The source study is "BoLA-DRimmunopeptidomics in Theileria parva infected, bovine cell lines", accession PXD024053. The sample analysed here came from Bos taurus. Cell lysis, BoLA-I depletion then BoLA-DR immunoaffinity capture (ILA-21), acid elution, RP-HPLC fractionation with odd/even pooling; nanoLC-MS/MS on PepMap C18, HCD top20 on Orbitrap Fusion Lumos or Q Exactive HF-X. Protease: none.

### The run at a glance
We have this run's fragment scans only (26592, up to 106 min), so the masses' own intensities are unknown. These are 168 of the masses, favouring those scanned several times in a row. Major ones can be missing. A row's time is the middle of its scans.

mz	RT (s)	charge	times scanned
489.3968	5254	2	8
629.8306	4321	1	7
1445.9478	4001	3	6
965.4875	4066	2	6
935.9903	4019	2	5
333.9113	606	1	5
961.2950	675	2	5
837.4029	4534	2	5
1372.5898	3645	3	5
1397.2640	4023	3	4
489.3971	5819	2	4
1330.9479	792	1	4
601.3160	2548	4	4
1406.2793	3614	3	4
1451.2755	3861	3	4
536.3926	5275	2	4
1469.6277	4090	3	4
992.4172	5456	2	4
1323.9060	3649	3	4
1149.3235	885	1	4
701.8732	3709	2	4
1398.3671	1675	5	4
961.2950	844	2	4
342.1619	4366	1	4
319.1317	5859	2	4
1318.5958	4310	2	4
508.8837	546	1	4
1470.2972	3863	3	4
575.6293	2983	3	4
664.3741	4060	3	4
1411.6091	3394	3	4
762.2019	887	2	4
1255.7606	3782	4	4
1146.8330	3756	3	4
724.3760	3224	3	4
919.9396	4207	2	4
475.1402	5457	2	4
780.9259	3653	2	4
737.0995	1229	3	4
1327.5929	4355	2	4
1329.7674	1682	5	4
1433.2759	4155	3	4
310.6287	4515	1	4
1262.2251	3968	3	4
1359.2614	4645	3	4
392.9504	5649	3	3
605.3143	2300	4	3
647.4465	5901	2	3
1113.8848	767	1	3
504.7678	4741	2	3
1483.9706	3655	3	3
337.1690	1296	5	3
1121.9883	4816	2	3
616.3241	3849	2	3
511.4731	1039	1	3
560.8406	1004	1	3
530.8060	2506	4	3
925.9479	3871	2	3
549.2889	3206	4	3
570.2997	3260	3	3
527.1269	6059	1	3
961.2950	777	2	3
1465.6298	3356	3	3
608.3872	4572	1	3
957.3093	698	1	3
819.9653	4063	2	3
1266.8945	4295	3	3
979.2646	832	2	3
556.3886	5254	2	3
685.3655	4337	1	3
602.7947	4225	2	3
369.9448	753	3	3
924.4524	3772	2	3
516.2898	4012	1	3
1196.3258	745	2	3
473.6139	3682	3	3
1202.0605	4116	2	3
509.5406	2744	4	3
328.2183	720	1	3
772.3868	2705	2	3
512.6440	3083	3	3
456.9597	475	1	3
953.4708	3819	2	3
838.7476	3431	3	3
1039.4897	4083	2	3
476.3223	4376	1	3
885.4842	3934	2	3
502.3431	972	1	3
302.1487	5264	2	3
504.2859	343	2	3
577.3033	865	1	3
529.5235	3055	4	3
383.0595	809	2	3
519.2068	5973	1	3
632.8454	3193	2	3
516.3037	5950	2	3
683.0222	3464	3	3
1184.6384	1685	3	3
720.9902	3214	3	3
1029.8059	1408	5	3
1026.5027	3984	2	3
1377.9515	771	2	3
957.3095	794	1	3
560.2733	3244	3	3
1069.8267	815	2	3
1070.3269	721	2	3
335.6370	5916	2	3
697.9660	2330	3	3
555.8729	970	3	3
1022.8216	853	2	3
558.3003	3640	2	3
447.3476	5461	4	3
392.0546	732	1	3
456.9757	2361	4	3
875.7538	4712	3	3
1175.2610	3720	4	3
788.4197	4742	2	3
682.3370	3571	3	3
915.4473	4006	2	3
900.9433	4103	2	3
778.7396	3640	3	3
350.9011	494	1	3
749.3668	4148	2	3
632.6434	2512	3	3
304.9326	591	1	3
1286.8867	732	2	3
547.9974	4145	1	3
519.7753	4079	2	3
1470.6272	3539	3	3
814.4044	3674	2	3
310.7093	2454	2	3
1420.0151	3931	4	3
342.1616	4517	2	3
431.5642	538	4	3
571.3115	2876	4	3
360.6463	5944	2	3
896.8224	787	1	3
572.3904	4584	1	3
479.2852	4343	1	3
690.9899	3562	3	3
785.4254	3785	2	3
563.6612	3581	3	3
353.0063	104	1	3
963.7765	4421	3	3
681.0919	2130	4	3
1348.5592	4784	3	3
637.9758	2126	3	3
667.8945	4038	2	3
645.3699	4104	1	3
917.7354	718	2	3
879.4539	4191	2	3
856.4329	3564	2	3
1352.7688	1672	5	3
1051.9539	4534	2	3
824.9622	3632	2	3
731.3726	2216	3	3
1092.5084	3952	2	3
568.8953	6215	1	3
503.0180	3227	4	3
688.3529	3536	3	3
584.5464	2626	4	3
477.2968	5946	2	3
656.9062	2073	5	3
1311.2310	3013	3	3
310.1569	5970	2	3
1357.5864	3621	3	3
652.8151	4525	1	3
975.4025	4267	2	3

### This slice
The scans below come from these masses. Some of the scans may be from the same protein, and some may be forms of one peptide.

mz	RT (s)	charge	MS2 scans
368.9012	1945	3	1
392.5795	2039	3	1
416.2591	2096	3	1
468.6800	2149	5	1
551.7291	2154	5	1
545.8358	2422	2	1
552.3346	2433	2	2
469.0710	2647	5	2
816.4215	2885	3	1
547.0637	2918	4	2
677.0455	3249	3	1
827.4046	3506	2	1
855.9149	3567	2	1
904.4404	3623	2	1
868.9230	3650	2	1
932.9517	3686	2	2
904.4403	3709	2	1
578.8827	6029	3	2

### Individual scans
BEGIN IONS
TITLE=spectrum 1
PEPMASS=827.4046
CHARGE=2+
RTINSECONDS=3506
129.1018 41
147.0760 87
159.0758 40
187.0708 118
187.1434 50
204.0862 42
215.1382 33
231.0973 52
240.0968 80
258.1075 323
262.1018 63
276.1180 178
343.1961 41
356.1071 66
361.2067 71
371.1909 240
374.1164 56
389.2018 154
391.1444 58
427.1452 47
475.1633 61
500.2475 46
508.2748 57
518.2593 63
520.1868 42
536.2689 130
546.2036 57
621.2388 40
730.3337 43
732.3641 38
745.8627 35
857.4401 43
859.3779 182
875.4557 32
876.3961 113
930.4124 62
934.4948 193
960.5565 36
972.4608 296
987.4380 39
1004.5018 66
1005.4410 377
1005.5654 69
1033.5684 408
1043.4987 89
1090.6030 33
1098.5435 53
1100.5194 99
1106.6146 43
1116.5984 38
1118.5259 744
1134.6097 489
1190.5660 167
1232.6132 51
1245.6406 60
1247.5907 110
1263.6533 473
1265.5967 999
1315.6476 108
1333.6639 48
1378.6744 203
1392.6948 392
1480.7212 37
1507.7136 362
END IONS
Proposed peptide: SSTLFIERVTEEDAG
Certainty: confident, 99%
Labelled peaks: y_11 = 1265.5967 | y_10 = 1118.5259 | b_10 = 1134.6097 | b_11 = 1263.6533 | b_9 = 1033.5684 | b_12 = 1392.6948 | y_9 = 1005.4410 | b_13 = 1507.7136 | b_3-18 = 258.1075 | b_4-18 = 371.1909 | y_12 = 1378.6744 | b_8 = 934.4948 | y_8-17 = 859.3779 | b_3 = 276.1180 | b_4 = 389.2018 | b_5 = 536.2689 | internal DA = 187.0708 | y_8 = 876.3961 | y_11-18 = 1247.5907 | y_10-18 = 1100.5194 | y_2 = 147.0760 | a_4 = 361.2067 | a_9 = 1005.5654 | internal EED-18 = 356.1071 | b_5-18 = 518.2593 | y_3 = 262.1018 | internal TEED = 475.1633 | b_11-18 = 1245.6406 | y_4 = 391.1444 | b_9-18^2 = 508.2748 | internal EED = 374.1164 | internal TE = 231.0973 | internal TL-28 = 187.1434 | a_10 = 1106.6146 | y_5 = 520.1868 | internal DA-28 = 159.0758 | y_6 = 621.2388 | y_9-18 = 987.4380 | b_10-18 = 1116.5984 | internal TL = 215.1382

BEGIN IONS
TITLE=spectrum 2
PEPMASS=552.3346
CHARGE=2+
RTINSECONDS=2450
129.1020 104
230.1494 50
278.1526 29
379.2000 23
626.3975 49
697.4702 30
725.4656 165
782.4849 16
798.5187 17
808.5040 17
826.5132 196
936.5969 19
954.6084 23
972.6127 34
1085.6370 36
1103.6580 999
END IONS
Proposed peptide: RILSGVVTKM
Certainty: fairly confident, 90%
Labelled peaks: prec = 1103.6580 | b_8 = 826.5132 | b_7 = 725.4656 | b_6 = 626.3975 | a_7 = 697.4702 | y_2 = 278.1526 | y_3 = 379.2000 | b_9 = 954.6084 | b_9-18 = 936.5969 | a_8 = 798.5187 | b_8-18 = 808.5040

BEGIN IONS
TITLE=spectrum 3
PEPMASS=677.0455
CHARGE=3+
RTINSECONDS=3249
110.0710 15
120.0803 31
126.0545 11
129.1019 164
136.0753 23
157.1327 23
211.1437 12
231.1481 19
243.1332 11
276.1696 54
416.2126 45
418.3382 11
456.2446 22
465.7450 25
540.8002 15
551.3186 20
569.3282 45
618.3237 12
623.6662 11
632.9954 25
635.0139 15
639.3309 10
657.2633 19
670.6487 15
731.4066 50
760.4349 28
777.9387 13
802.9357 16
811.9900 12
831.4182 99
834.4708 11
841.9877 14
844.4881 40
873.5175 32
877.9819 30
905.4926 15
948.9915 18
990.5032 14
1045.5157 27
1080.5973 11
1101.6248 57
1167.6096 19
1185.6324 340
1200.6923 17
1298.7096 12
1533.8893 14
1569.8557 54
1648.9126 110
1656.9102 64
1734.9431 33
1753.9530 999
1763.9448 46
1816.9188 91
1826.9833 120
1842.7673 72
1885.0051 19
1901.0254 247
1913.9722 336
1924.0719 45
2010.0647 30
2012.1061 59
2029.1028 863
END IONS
Proposed peptide: KFPSGTLIPNGKRIIWDS
Certainty: confident, 99%
Labelled peaks: y_16 = 1753.9530 | prec = 2029.1028 | y_10 = 1185.6324 | y_17 = 1901.0254 | y_15 = 1656.9102 | b_2 = 276.1696 | y_14 = 1569.8557 | b_7 = 731.4066 | internal PSGTLI = 569.3282 | b_17 = 1924.0719 | b_8 = 844.4881 | immonium F = 120.0803 | internal PSGTL = 456.2446 | y_10-18 = 1167.6096 | y_11 = 1298.7096 | internal IP = 211.1437 | b_15^2 = 811.9900 | b_6 = 618.3237
Probably co-isolated: GAGYKVLALLDVPDKSQEK [z=3] - b_8 = 760.4349 | y_7 = 831.4182 | b_9 = 873.5175 | y_9 = 1045.5157 | b_11 = 1101.6248 | b_12 = 1200.6923 | b_18 = 1885.0051

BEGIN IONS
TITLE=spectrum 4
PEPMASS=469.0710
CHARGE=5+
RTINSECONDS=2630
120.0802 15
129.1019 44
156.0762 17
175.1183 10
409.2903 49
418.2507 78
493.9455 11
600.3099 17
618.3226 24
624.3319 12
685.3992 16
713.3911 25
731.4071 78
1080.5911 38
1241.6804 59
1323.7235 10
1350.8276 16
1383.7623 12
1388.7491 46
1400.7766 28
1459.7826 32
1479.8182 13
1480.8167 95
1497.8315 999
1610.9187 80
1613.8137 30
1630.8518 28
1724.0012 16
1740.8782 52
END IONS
Compared with scan 3, this peptide measures about 312.20 Da heavier. Shared peaks include that scan's b_6 and b_7. Shifted by that mass: scan 3's y_10 to 1497.8315 (y_12 here), y_11 to 1610.9187 (y_13 here).
Proposed peptide: KFPSGTLIPNGKRIIWDSRR
Certainty: fairly confident, 90%
Labelled peaks: y_12 = 1497.8315 | y_12-17 = 1480.8167 | y_13 = 1610.9187 | y_3 = 418.2507 | b_7 = 731.4071 | y_11 = 1400.7766 | b_7-18 = 713.3911 | b_6 = 618.3226 | b_6-18 = 600.3099 | y_14 = 1724.0012 | immonium F = 120.0802 | y_12-18 = 1479.8182 | y_11-17 = 1383.7623 | y_1 = 175.1183

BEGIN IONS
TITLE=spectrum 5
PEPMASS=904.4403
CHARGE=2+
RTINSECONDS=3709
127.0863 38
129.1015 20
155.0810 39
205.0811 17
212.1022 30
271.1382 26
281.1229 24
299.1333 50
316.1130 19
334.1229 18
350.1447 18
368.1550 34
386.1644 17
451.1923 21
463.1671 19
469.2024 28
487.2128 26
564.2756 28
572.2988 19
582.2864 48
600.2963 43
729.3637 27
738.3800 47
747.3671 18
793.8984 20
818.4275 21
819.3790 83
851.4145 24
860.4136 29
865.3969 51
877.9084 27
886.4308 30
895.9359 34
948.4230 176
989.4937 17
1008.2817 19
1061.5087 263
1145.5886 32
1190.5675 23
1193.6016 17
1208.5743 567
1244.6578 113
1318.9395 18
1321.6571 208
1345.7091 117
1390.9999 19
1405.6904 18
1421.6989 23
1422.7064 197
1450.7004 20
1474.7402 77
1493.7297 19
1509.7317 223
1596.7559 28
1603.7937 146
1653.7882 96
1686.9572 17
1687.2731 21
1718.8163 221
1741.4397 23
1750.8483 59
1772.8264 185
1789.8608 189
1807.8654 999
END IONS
Proposed peptide: GPGSSTLFIERVTEEDA
Certainty: confident, 99%
Labelled peaks: prec = 1807.8654 | y_10 = 1208.5743 | y_9 = 1061.5087 | y_13 = 1509.7317 | b_16 = 1718.8163 | y_11 = 1321.6571 | y_12 = 1422.7064 | y_8 = 948.4230 | b_15 = 1603.7937 | b_13 = 1345.7091 | b_12 = 1244.6578 | y_15 = 1653.7882 | y_7 = 819.3790 | b_14 = 1474.7402 | y_16 = 1750.8483 | b_4 = 299.1333 | b_7-18 = 582.2864 | b_7 = 600.2963 | b_2 = 155.0810 | a_2 = 127.0863 | b_5-18 = 368.1550 | b_11 = 1145.5886 | b_3 = 212.1022 | b_6-18 = 469.2024 | y_14 = 1596.7559 | a_4 = 271.1382 | b_6 = 487.2128 | b_4-18 = 281.1229 | y_10-18 = 1190.5675 | a_7 = 572.2988 | y_4 = 463.1671 | y_3-18 = 316.1130 | y_12-17 = 1405.6904 | b_8 = 747.3671 | y_3 = 334.1229 | b_10 = 989.4937 | y_2 = 205.0811 | b_5 = 386.1644

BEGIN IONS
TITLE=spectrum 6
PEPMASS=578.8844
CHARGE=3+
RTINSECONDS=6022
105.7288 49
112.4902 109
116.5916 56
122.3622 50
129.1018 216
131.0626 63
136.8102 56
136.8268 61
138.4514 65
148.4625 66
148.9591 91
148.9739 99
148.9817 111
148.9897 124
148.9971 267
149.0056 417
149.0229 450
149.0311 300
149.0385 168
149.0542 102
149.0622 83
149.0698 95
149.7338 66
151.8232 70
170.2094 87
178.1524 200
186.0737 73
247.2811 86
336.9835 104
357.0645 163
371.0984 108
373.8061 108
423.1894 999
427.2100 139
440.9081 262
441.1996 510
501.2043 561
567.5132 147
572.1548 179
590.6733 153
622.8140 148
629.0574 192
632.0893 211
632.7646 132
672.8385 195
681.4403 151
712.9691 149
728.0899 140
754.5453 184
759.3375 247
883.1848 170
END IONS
Proposed peptide: no reliable match

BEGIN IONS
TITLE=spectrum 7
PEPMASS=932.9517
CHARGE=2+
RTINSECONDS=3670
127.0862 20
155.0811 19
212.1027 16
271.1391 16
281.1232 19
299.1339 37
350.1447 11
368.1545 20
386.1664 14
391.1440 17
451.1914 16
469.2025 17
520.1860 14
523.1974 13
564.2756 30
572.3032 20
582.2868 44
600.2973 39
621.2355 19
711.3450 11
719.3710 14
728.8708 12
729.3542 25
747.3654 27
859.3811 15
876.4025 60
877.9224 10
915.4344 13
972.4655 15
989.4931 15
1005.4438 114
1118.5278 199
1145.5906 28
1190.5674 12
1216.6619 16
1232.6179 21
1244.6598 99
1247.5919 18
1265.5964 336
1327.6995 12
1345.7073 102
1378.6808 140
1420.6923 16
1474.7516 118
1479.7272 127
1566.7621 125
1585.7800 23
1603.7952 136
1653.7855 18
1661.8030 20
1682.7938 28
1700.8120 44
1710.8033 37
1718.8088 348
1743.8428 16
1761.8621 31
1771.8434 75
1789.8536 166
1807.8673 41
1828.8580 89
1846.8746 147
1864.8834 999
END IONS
Compared with scan 5, this peptide measures about 57.02 Da heavier. Shared peaks include that scan's b_8, b_10, b_11, b_12, b_13, b_14, b_15 and b_16. Shifted by that mass: that scan's y_3 to 391.1440 (y_4 here), y_4 to 520.1860 (y_5 here), y_7 to 876.4025 (y_8 here), y_8 to 1005.4438 (y_9 here), y_9 to 1118.5278 (y_10 here).
Proposed peptide: GPGSSTLFIERVTEEDAG
Certainty: confident, 99%
Labelled peaks: prec = 1864.8834 | b_16 = 1718.8088 | y_11 = 1265.5964 | y_10 = 1118.5278 | b_17 = 1789.8536 | y_12 = 1378.6808 | b_15 = 1603.7952 | y_13 = 1479.7272 | y_14 = 1566.7621 | b_14 = 1474.7516 | y_9 = 1005.4438 | b_13 = 1345.7073 | b_12 = 1244.6598 | b_17-18 = 1771.8434 | y_8 = 876.4025 | b_16-18 = 1700.8120 | b_7-18 = 582.2868 | y_17 = 1807.8673 | b_7 = 600.2973 | y_16 = 1710.8033 | b_4 = 299.1339 | a_17 = 1761.8621 | b_11 = 1145.5906 | b_8 = 747.3654 | b_8-18 = 729.3542 | b_15-18 = 1585.7800 | b_5-18 = 368.1545 | a_7 = 572.3032 | a_2 = 127.0862 | y_6 = 621.2355 | b_4-18 = 281.1232 | b_2 = 155.0811 | y_15 = 1653.7855 | y_11-18 = 1247.5919 | y_4 = 391.1440 | b_6-18 = 469.2025 | b_3 = 212.1027 | a_4 = 271.1391 | a_12 = 1216.6619 | b_10 = 989.4931 | y_8-17 = 859.3811 | y_5 = 520.1860 | b_5 = 386.1664 | a_8 = 719.3710 | b_13-18 = 1327.6995 | b_14-18^2 = 728.8708

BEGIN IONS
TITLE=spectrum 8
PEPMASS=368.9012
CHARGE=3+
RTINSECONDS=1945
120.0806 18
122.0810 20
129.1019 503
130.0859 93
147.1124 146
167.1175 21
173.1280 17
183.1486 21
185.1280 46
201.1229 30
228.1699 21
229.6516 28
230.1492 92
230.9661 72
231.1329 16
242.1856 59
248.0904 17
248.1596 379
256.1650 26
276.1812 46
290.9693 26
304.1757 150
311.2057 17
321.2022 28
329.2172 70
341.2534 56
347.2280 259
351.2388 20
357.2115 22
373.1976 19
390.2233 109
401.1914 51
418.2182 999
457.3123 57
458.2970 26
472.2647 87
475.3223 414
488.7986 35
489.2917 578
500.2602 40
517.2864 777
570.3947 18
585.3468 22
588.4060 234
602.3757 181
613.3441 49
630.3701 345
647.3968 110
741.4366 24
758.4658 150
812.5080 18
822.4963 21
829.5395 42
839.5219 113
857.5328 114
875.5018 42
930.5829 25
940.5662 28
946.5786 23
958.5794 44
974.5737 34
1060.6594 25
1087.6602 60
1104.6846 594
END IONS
Proposed peptide: RFNVLKVTK
Certainty: confident, 99%
Labelled peaks: b_3 = 418.2182 | b_4 = 517.2864 | prec = 1104.6846 | a_4 = 489.2917 | y_1-18 = 129.1019 | y_4 = 475.3223 | y_2 = 248.1596 | b_5 = 630.3701 | y_3 = 347.2280 | y_5 = 588.4060 | a_5 = 602.3757 | b_2 = 304.1757 | b_6 = 758.4658 | y_1 = 147.1124 | b_7 = 857.5328 | b_7-18 = 839.5219 | a_3 = 390.2233 | y_1-17 = 130.0859 | y_2-18 = 230.1492 | y_3-18 = 329.2172 | internal LK = 242.1856 | y_4-18 = 457.3123 | internal VLK = 341.2534 | b_3-17 = 401.1914 | b_5-17 = 613.3441 | a_2 = 276.1812 | b_8 = 958.5794 | a_7 = 829.5395 | b_4-17 = 500.2602 | internal VT = 201.1229 | b_8-18 = 940.5662 | y_4-17^2 = 229.6516 | y_4-17 = 458.2970 | a_8 = 930.5829 | b_6-17 = 741.4366 | internal KV = 228.1699 | y_5-18 = 570.3947 | immonium F = 120.0806 | internal VT-28 = 173.1280 | y_2-17 = 231.1329

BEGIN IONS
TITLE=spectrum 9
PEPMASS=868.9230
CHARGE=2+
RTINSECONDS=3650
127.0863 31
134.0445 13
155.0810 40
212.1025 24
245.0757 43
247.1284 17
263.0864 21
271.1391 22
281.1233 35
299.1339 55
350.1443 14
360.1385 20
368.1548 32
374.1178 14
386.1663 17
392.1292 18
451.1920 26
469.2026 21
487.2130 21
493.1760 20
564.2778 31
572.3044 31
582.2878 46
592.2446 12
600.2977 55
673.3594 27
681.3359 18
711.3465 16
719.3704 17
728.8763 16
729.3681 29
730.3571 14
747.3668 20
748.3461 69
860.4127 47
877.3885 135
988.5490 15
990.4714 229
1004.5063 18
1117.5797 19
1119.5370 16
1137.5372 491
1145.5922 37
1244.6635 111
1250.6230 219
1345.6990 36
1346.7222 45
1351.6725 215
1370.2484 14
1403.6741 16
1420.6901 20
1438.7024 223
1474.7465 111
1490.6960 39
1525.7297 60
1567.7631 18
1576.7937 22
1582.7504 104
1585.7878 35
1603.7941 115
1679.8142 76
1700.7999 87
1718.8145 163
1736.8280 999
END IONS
Compared with scan 5, this peptide measures about 71.03 Da lighter. Recurring here: that scan's b_6, b_7, b_8, b_11, b_12, b_13, b_14 and b_15. Shifted by that mass: that scan's y_2 to 134.0445 (y_1 here), y_3 to 263.0864 (y_2 here), y_4 to 392.1292 (y_3 here), y_7 to 748.3461 (y_6 here), y_8 to 877.3885 (y_7 here).
Proposed peptide: GPGSSTLFIERVTEED
Certainty: confident, 99%
Labelled peaks: prec = 1736.8280 | y_9 = 1137.5372 | y_8 = 990.4714 | y_12 = 1438.7024 | y_10 = 1250.6230 | y_11 = 1351.6725 | y_7 = 877.3885 | b_15 = 1603.7941 | b_14 = 1474.7465 | b_12 = 1244.6635 | y_14 = 1582.7504 | y_15 = 1679.8142 | y_6 = 748.3461 | y_13 = 1525.7297 | b_4 = 299.1339 | b_7 = 600.2977 | prec-17^2 = 860.4127 | b_7-18 = 582.2878 | y_2-18 = 245.0757 | b_2 = 155.0810 | b_11 = 1145.5922 | b_13 = 1345.6990 | b_15-18 = 1585.7878 | b_4-18 = 281.1233 | b_5-18 = 368.1548 | a_2 = 127.0863 | a_7 = 572.3044 | b_13^2 = 673.3594 | b_3 = 212.1025 | a_4 = 271.1391 | y_2 = 263.0864 | b_6-18 = 469.2026 | b_6 = 487.2130 | internal TEE = 360.1385 | b_8 = 747.3668 | y_4 = 493.1760 | y_12-18 = 1420.6901 | y_3 = 392.1292 | b_5 = 386.1663 | a_8 = 719.3704 | b_14-18^2 = 728.8763 | y_12-17^2 = 711.3465 | y_9-18 = 1119.5370 | y_3-18 = 374.1178 | y_1 = 134.0445 | y_5 = 592.2446

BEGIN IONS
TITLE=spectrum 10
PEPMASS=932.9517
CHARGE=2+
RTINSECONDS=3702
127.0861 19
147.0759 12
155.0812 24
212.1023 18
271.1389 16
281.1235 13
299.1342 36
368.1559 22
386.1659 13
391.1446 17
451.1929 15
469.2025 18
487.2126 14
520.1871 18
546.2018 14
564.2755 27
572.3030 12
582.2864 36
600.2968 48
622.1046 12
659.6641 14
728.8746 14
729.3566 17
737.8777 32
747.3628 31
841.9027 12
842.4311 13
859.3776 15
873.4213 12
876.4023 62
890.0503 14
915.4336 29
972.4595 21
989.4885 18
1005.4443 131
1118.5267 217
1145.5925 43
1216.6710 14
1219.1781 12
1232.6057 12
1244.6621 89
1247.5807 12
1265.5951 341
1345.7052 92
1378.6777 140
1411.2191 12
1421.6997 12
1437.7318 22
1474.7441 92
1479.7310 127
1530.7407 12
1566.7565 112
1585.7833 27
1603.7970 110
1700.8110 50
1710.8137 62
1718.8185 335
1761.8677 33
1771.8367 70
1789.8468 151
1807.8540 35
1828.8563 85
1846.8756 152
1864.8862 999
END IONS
The same precursor as scan 7. The peaks in common include that scan's y_9, y_10, y_11, y_12, y_13, y_14, y_16 and y_17.
Proposed peptide: GPGSSTLFIERVTEEDAG
Certainty: confident, 99%
Labelled peaks: prec = 1864.8862 | y_11 = 1265.5951 | b_16 = 1718.8185 | y_10 = 1118.5267 | b_17 = 1789.8468 | y_12 = 1378.6777 | y_9 = 1005.4443 | y_13 = 1479.7310 | y_14 = 1566.7565 | b_15 = 1603.7970 | b_14 = 1474.7441 | b_13 = 1345.7052 | b_12 = 1244.6621 | b_17-18 = 1771.8367 | y_8 = 876.4023 | y_16 = 1710.8137 | b_16-18 = 1700.8110 | b_7 = 600.2968 | b_11 = 1145.5925 | b_4 = 299.1342 | b_7-18 = 582.2864 | y_17 = 1807.8540 | a_17 = 1761.8677 | b_14^2 = 737.8777 | b_8 = 747.3628 | b_15-18 = 1585.7833 | b_2 = 155.0812 | b_5-18 = 368.1559 | a_2 = 127.0861 | b_6-18 = 469.2025 | b_3 = 212.1023 | b_10 = 989.4885 | y_5 = 520.1871 | y_4 = 391.1446 | b_8-18 = 729.3566 | a_4 = 271.1389 | y_8-17 = 859.3776 | b_14-18^2 = 728.8746 | a_12 = 1216.6710 | b_6 = 487.2126 | b_5 = 386.1659 | b_4-18 = 281.1235 | b_9-18 = 842.4311 | y_11-18 = 1247.5807 | a_7 = 572.3030 | y_2 = 147.0759

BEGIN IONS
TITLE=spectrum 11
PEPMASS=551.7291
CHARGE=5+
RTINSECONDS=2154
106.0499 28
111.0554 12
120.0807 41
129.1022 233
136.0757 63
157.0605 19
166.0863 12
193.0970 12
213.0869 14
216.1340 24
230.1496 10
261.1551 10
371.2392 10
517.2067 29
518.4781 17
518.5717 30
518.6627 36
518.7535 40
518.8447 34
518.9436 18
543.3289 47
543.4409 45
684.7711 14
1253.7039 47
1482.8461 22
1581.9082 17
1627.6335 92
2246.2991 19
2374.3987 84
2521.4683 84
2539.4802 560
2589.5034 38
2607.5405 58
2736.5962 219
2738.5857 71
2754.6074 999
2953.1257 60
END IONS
Proposed peptide: SKTVRFNVLKVTKAAGTKKQFQKF
Certainty: tentative, 60%
Labelled peaks: prec = 2754.6074 | y_22 = 2539.4802 | y_22-18 = 2521.4683 | y_11 = 1253.7039 | immonium F = 120.0807 | b_2 = 216.1340 | y_13 = 1482.8461 | y_14 = 1581.9082 | y_1 = 166.0863

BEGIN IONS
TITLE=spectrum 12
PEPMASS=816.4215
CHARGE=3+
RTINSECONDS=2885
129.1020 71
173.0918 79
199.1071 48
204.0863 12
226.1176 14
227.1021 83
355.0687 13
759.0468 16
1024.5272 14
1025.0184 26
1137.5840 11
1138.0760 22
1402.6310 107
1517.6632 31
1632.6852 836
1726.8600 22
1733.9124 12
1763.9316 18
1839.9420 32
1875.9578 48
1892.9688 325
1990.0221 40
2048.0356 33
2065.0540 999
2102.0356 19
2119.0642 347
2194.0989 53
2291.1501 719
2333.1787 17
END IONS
Proposed peptide: GVPEPQITWFKNNHKIQQEPG
Certainty: fairly confident, 90%
Labelled peaks: y_17 = 2065.0540 | y_19 = 2291.1501 | internal PE = 227.1021 | y_2 = 173.0918 | a_2 = 129.1020 | y_18 = 2194.0989 | internal PE-28 = 199.1071 | y_17-17 = 2048.0356 | y_15 = 1839.9420 | b_19^2 = 1138.0760 | y_14 = 1726.8600 | internal PQ = 226.1176

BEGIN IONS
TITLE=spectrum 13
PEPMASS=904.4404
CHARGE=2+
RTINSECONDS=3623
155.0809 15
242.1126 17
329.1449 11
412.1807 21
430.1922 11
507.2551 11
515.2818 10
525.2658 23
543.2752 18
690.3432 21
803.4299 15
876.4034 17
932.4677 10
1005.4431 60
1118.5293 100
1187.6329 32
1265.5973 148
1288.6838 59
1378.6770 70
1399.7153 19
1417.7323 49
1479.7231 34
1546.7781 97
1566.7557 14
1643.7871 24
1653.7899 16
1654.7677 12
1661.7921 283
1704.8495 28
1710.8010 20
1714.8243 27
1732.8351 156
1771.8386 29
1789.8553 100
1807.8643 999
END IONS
Compared with scan 7, the neutral mass is about 57.02 Da lighter. Shared peaks include that scan's y_9, y_10, y_11, y_12, y_13, y_14, y_15 and y_16. Moved by the same mass: that scan's b_3 to 155.0809 (b_2 here), b_4 to 242.1126 (b_3 here), b_5 to 329.1449 (b_4 here), b_7 to 543.2752 (b_6 here), b_8 to 690.3432 (b_7 here).
Proposed peptide: PGSSTLFIERVTEEDAG
Certainty: confident, 99%
Labelled peaks: prec = 1807.8643 | b_15 = 1661.7921 | b_16 = 1732.8351 | y_11 = 1265.5973 | y_10 = 1118.5293 | b_14 = 1546.7781 | y_12 = 1378.6770 | y_9 = 1005.4431 | b_12 = 1288.6838 | b_13 = 1417.7323 | y_13 = 1479.7231 | b_11 = 1187.6329 | b_16-18 = 1714.8243 | b_15-18 = 1643.7871 | b_6-18 = 525.2658 | b_5-18 = 412.1807 | b_7 = 690.3432 | y_16 = 1710.8010 | b_13-18 = 1399.7153 | b_6 = 543.2752 | b_3 = 242.1126 | y_8 = 876.4034 | y_15 = 1653.7899 | b_2 = 155.0809 | b_8 = 803.4299 | y_14 = 1566.7557 | b_5 = 430.1922 | b_4 = 329.1449 | b_9 = 932.4677 | a_6 = 515.2818

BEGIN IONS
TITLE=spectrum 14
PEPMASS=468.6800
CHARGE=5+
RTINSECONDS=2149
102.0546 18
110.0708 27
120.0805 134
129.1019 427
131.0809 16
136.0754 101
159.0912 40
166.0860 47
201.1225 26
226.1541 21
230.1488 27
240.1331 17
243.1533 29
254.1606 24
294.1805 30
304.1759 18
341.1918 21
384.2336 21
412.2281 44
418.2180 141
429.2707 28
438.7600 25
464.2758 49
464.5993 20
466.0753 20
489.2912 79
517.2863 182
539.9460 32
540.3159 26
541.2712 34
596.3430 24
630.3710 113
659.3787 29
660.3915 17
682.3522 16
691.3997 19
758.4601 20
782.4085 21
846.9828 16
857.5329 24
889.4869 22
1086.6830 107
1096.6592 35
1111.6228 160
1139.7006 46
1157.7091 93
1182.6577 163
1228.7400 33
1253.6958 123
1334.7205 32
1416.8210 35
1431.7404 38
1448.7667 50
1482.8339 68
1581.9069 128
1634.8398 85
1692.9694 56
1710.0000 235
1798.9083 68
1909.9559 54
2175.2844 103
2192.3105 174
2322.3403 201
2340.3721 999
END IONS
Relative to scan 8, the neutral mass is about 1234.68 Da heavier. The peaks in common include that scan's b_2, b_3, b_4, b_5, b_6 and b_7. Moved by the same mass: scan 8's y_2 to 1482.8339 (y_13 here), y_3 to 1581.9069 (y_14 here), y_4 to 1710.0000 (y_15 here).
Proposed peptide: RFNVLKVTKAAGTKKQFQKF
Certainty: confident, 99%
Labelled peaks: y_15 = 1710.0000 | b_4 = 517.2863 | y_10 = 1182.6577 | y_9 = 1111.6228 | b_3 = 418.2180 | immonium F = 120.0805 | y_14 = 1581.9069 | y_11 = 1253.6958 | b_5 = 630.3710 | b_9 = 1086.6830 | b_10 = 1157.7091 | a_4 = 489.2912 | y_13 = 1482.8339 | y_15-17 = 1692.9694 | y_1 = 166.0860 | b_10-18 = 1139.7006 | b_11 = 1228.7400 | y_2 = 294.1805 | b_7^2 = 429.2707 | b_7 = 857.5329 | b_6 = 758.4601 | y_12^2 = 691.3997 | b_2 = 304.1759 | y_15-17^2 = 846.9828

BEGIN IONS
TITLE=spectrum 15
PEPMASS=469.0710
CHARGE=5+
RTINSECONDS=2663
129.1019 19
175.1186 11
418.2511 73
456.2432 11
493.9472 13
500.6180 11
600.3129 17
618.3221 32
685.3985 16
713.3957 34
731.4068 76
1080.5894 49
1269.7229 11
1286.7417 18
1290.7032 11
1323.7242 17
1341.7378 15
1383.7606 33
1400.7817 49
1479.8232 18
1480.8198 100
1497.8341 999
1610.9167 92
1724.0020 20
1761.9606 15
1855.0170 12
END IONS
The same precursor as scan 4. Recurring here: that scan's b_6, b_7, y_1, y_3, y_11, y_12, y_13 and y_14.
Proposed peptide: KFPSGTLIPNGKRIIWDSRR
Certainty: fairly confident, 90%
Labelled peaks: y_12 = 1497.8341 | y_12-17 = 1480.8198 | y_13 = 1610.9167 | b_7 = 731.4068 | y_3 = 418.2511 | y_11 = 1400.7817 | b_7-18 = 713.3957 | y_11-17 = 1383.7606 | b_6 = 618.3221 | y_14 = 1724.0020 | y_12-18 = 1479.8232 | y_10 = 1286.7417 | b_6-18 = 600.3129 | y_1 = 175.1186 | y_10-17 = 1269.7229 | internal PSGTL = 456.2432

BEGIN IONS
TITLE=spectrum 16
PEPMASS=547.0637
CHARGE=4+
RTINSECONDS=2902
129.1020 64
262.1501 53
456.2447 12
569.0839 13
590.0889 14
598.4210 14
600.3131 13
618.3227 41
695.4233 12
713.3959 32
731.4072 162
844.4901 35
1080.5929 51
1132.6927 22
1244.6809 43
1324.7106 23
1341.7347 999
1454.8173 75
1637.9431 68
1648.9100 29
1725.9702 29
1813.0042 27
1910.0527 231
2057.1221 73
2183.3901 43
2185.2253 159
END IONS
Compared with scan 4, the neutral mass is about 156.09 Da lighter. Shared peaks include scan 4's b_6 and b_7. Moved by the same mass: that scan's y_3 to 262.1501 (y_2 here), y_11 to 1244.6809 (y_10 here), y_12 to 1341.7347 (y_11 here), y_13 to 1454.8173 (y_12 here).
Proposed peptide: KFPSGTLIPNGKRIIWDSR
Certainty: confident, 99%
Labelled peaks: y_11 = 1341.7347 | y_17 = 1910.0527 | b_7 = 731.4072 | prec = 2185.2253 | y_12 = 1454.8173 | y_18 = 2057.1221 | y_2 = 262.1501 | y_10 = 1244.6809 | b_6 = 618.3227 | b_8 = 844.4901 | b_7-18 = 713.3959 | y_15 = 1725.9702 | y_16 = 1813.0042 | y_11-17 = 1324.7106 | b_6-18 = 600.3131 | internal PSGTL = 456.2447

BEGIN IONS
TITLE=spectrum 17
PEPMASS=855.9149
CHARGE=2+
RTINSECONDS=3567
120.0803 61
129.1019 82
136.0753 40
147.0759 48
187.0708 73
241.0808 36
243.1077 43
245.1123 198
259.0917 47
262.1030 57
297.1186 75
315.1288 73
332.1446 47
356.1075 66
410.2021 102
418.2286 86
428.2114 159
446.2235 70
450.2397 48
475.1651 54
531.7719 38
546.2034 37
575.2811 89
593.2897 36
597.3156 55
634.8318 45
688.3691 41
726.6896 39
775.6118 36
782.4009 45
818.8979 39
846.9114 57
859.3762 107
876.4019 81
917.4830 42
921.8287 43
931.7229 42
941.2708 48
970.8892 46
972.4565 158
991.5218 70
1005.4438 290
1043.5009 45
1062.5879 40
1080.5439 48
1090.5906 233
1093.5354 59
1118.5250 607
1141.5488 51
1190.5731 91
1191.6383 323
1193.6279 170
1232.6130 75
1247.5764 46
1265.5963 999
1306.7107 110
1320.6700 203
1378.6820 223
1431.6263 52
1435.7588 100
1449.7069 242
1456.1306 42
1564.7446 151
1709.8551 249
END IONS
Relative to scan 1, the neutral mass is about 57.02 Da heavier. Recurring here: scan 1's y_2, y_3, y_8, y_9, y_10, y_11 and y_12. Shifted by that mass: that scan's b_4 to 446.2235 (b_5 here), b_5 to 593.2897 (b_6 here), b_8 to 991.5218 (b_9 here), b_9 to 1090.5906 (b_10 here), b_10 to 1191.6383 (b_11 here).
Proposed peptide: GSSTLFIERVTEEDAG
Certainty: confident, 99%
Labelled peaks: y_11 = 1265.5963 | y_10 = 1118.5250 | b_11 = 1191.6383 | y_9 = 1005.4438 | b_13 = 1449.7069 | b_10 = 1090.5906 | y_12 = 1378.6820 | b_12 = 1320.6700 | b_5-18 = 428.2114 | b_14 = 1564.7446 | y_8-17 = 859.3762 | b_6-18 = 575.2811 | a_5 = 418.2286 | y_8 = 876.4019 | b_4-18 = 315.1288 | internal DA = 187.0708 | b_5 = 446.2235 | b_9 = 991.5218 | immonium F = 120.0803 | y_3 = 262.1030 | prec-18^2 = 846.9114 | internal TEED = 475.1651 | y_2 = 147.0759 | internal EE = 259.0917 | y_11-18 = 1247.5764 | b_7-18 = 688.3691 | a_10 = 1062.5879 | b_6 = 593.2897 | internal EE-18 = 241.0808

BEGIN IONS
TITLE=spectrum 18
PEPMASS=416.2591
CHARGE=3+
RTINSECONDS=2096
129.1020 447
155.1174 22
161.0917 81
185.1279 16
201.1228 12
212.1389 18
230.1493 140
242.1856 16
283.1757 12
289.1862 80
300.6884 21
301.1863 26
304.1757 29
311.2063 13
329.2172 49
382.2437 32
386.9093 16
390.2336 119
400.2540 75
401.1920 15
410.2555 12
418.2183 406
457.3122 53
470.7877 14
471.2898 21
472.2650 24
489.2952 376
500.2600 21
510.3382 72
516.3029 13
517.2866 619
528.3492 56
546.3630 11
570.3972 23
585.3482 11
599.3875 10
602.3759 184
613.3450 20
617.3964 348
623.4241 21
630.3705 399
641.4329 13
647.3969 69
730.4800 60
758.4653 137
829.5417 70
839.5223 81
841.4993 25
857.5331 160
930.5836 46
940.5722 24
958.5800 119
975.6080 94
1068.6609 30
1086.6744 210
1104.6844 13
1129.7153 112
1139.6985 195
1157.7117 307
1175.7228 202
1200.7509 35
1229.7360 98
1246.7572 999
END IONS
Compared with scan 8, the neutral mass is about 142.07 Da heavier. The peaks in common include that scan's b_2, b_3, b_4, b_5, b_6, b_7 and b_8. Moved by the same mass: that scan's y_1 to 289.1862 (y_3 here), y_2 to 390.2336 (y_4 here), y_4 to 617.3964 (y_6 here), y_5 to 730.4800 (y_7 here).
Proposed peptide: RFNVLKVTKAA
Certainty: confident, 99%
Labelled peaks: prec = 1246.7572 | b_4 = 517.2866 | b_3 = 418.2183 | b_5 = 630.3705 | a_4 = 489.2952 | y_6 = 617.3964 | b_10 = 1157.7117 | b_9 = 1086.6744 | b_10-18 = 1139.6985 | a_5 = 602.3759 | b_7 = 857.5331 | internal TK = 230.1493 | b_6 = 758.4653 | y_4 = 390.2336 | b_8 = 958.5800 | a_10 = 1129.7153 | y_2 = 161.0917 | b_7-18 = 839.5223 | y_3 = 289.1862 | internal VTKA = 400.2540 | y_8 = 829.5417 | y_7 = 730.4800 | internal KVTK = 457.3122 | internal KVT = 329.2172 | a_8 = 930.5836 | b_9-18 = 1068.6609 | b_2 = 304.1757 | internal TKA = 301.1863 | b_8-18 = 940.5722 | y_6-17^2 = 300.6884 | y_5-18 = 471.2898 | b_4-17 = 500.2600 | b_5-17 = 613.3450 | internal TK-18 = 212.1389 | internal LK = 242.1856 | b_3-17 = 401.1920 | b_8-18^2 = 470.7877 | internal KVT-18 = 311.2063 | internal VT = 201.1228 | prec-18^3 = 410.2555 | internal TKA-18 = 283.1757 | y_6-18 = 599.3875

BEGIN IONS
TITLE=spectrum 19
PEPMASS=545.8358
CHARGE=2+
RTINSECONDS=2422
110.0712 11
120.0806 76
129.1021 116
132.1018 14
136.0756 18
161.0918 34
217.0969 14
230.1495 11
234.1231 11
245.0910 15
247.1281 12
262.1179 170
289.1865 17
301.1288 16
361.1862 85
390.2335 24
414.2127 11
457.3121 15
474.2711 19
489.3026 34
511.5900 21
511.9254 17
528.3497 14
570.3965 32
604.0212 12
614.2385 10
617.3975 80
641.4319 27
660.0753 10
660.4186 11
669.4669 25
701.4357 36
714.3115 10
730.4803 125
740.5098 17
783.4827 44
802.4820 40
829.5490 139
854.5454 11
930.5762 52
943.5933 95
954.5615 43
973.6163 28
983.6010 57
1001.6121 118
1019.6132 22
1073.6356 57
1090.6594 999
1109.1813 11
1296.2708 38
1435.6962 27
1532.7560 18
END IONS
Compared with scan 18, the neutral mass is about 156.10 Da lighter. The peaks in common include scan 18's y_2, y_3, y_4, y_6, y_7 and y_8. Moved by the same mass: scan 18's b_3 to 262.1179 (b_2 here), b_4 to 361.1862 (b_3 here), b_5 to 474.2711 (b_4 here), b_7 to 701.4357 (b_6 here), b_8 to 802.4820 (b_7 here).
Proposed peptide: FNVLKVTKAA
Certainty: confident, 99%
Labelled peaks: prec = 1090.6594 | b_2 = 262.1179 | y_8 = 829.5490 | y_7 = 730.4803 | b_9 = 1001.6121 | y_9 = 943.5933 | b_3 = 361.1862 | y_6 = 617.3975 | immonium F = 120.0806 | b_9-18 = 983.6010 | b_8 = 930.5762 | b_7 = 802.4820 | b_6 = 701.4357 | y_5 = 489.3026 | y_2 = 161.0918 | a_9 = 973.6163 | y_4 = 390.2335 | b_4 = 474.2711 | y_3 = 289.1865 | internal KVTK = 457.3121 | b_2-17 = 245.0910 | a_2 = 234.1231 | internal TK = 230.1495

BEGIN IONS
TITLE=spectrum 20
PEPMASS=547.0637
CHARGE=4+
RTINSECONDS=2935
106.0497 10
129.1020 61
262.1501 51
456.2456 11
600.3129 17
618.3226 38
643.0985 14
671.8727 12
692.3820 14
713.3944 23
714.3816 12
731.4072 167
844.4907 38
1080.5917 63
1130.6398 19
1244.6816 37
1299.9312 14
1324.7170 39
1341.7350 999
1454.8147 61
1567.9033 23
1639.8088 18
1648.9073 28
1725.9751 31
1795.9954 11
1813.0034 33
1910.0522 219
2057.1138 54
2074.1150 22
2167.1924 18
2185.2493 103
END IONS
Same precursor as scan 16. Recurring here: scan 16's y_2, y_10, y_11, y_12, y_15, y_16, y_17 and y_18.
Proposed peptide: KFPSGTLIPNGKRIIWDSR
Certainty: confident, 99%
Labelled peaks: y_11 = 1341.7350 | y_17 = 1910.0522 | b_7 = 731.4072 | y_12 = 1454.8147 | y_18 = 2057.1138 | y_2 = 262.1501 | y_11-17 = 1324.7170 | b_6 = 618.3226 | b_8 = 844.4907 | y_10 = 1244.6816 | y_16 = 1813.0034 | y_15 = 1725.9751 | y_13 = 1567.9033 | b_7-18 = 713.3944 | y_9 = 1130.6398 | b_6-18 = 600.3129 | b_7-17 = 714.3816 | internal PSGTL = 456.2456

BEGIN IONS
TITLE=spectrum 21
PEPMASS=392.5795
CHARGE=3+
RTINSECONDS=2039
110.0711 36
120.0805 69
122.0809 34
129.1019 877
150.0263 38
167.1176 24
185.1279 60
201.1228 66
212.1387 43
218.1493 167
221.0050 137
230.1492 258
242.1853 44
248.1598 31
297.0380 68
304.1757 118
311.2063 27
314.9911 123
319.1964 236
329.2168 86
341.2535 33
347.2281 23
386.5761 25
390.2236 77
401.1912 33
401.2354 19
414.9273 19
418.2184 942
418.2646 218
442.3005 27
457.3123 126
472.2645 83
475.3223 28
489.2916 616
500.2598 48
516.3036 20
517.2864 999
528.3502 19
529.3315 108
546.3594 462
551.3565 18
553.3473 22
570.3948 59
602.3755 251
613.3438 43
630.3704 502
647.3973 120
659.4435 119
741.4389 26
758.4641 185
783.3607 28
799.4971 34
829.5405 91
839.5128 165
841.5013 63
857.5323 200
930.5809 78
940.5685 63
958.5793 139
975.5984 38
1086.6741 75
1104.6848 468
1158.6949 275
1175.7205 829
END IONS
Compared with scan 8, this peptide measures about 71.03 Da heavier. Shared peaks include scan 8's b_2, b_3, b_4, b_5, b_6, b_7 and b_8. Moved by the same mass: scan 8's y_1 to 218.1493 (y_2 here), y_2 to 319.1964 (y_3 here), y_3 to 418.2646 (y_4 here), y_4 to 546.3594 (y_5 here), y_5 to 659.4435 (y_6 here).
Proposed peptide: RFNVLKVTKA
Certainty: confident, 99%
Labelled peaks: b_4 = 517.2864 | b_3 = 418.2184 | prec = 1175.7205 | a_4 = 489.2916 | b_5 = 630.3704 | y_5 = 546.3594 | internal TK = 230.1492 | a_5 = 602.3755 | y_3 = 319.1964 | y_4 = 418.2646 | b_7 = 857.5323 | b_6 = 758.4641 | y_2 = 218.1493 | b_8 = 958.5793 | internal KVTK = 457.3123 | y_6 = 659.4435 | b_2 = 304.1757 | y_5-17 = 529.3315 | a_7 = 829.5405 | internal KVT = 329.2168 | a_8 = 930.5809 | a_3 = 390.2236 | b_9 = 1086.6741 | immonium F = 120.0805 | y_2-17 = 201.1228 | b_8-18 = 940.5685 | b_4-17 = 500.2598 | internal LK = 242.1853 | b_5-17 = 613.3438 | internal TK-18 = 212.1387 | internal VLK = 341.2535 | b_3-17 = 401.1912 | internal KVT-18 = 311.2063 | internal LKVT = 442.3005 | b_6-17 = 741.4389 | prec-18^3 = 386.5761 | y_5-18 = 528.3502 | y_4-17 = 401.2354

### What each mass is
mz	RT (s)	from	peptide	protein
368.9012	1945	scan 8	RFNVLKVTK	RPS11
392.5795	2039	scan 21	RFNVLKVTKA	RPS11
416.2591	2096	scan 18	RFNVLKVTKAA	RPS11
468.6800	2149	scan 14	RFNVLKVTKAAGTKKQFQKF	RPS11
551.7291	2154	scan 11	SKTVRFNVLKVTKAAGTKKQFQKF (uncertain)	RPS11, if the peptide is right
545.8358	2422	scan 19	FNVLKVTKAA	RPS11
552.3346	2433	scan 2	RILSGVVTKM	RPS11
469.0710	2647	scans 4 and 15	KFPSGTLIPNGKRIIWDSRR	FLT1
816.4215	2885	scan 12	GVPEPQITWFKNNHKIQQEPG	FLT1
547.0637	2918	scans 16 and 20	KFPSGTLIPNGKRIIWDSR	FLT1
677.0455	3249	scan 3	KFPSGTLIPNGKRIIWDS	FLT1
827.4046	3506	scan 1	SSTLFIERVTEEDAG	FLT1
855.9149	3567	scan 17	GSSTLFIERVTEEDAG	FLT1
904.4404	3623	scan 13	PGSSTLFIERVTEEDAG	FLT1
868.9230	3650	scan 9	GPGSSTLFIERVTEED	FLT1
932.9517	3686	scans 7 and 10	GPGSSTLFIERVTEEDAG	FLT1
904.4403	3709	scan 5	GPGSSTLFIERVTEEDA	FLT1
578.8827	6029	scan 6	unlabelled	-

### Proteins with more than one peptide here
- Scans 1, 3, 4, 5, 7, 9, 10, 12, 13, 15, 16, 17 and 20: 10 peptides of Vascular endothelial growth factor receptor 1 (FLT1, A0AAA9SN20). These scans cover residues 302-321, 817-837 and 841-858 of its 1467 residues.
- Scans 2, 8, 14, 18, 19 and 21: 6 peptides of Small ribosomal subunit protein uS17 (RPS11, Q3T0V4). These scans cover residues 71-80 and 139-158 of its 158 residues. Scan 11 may belong here too.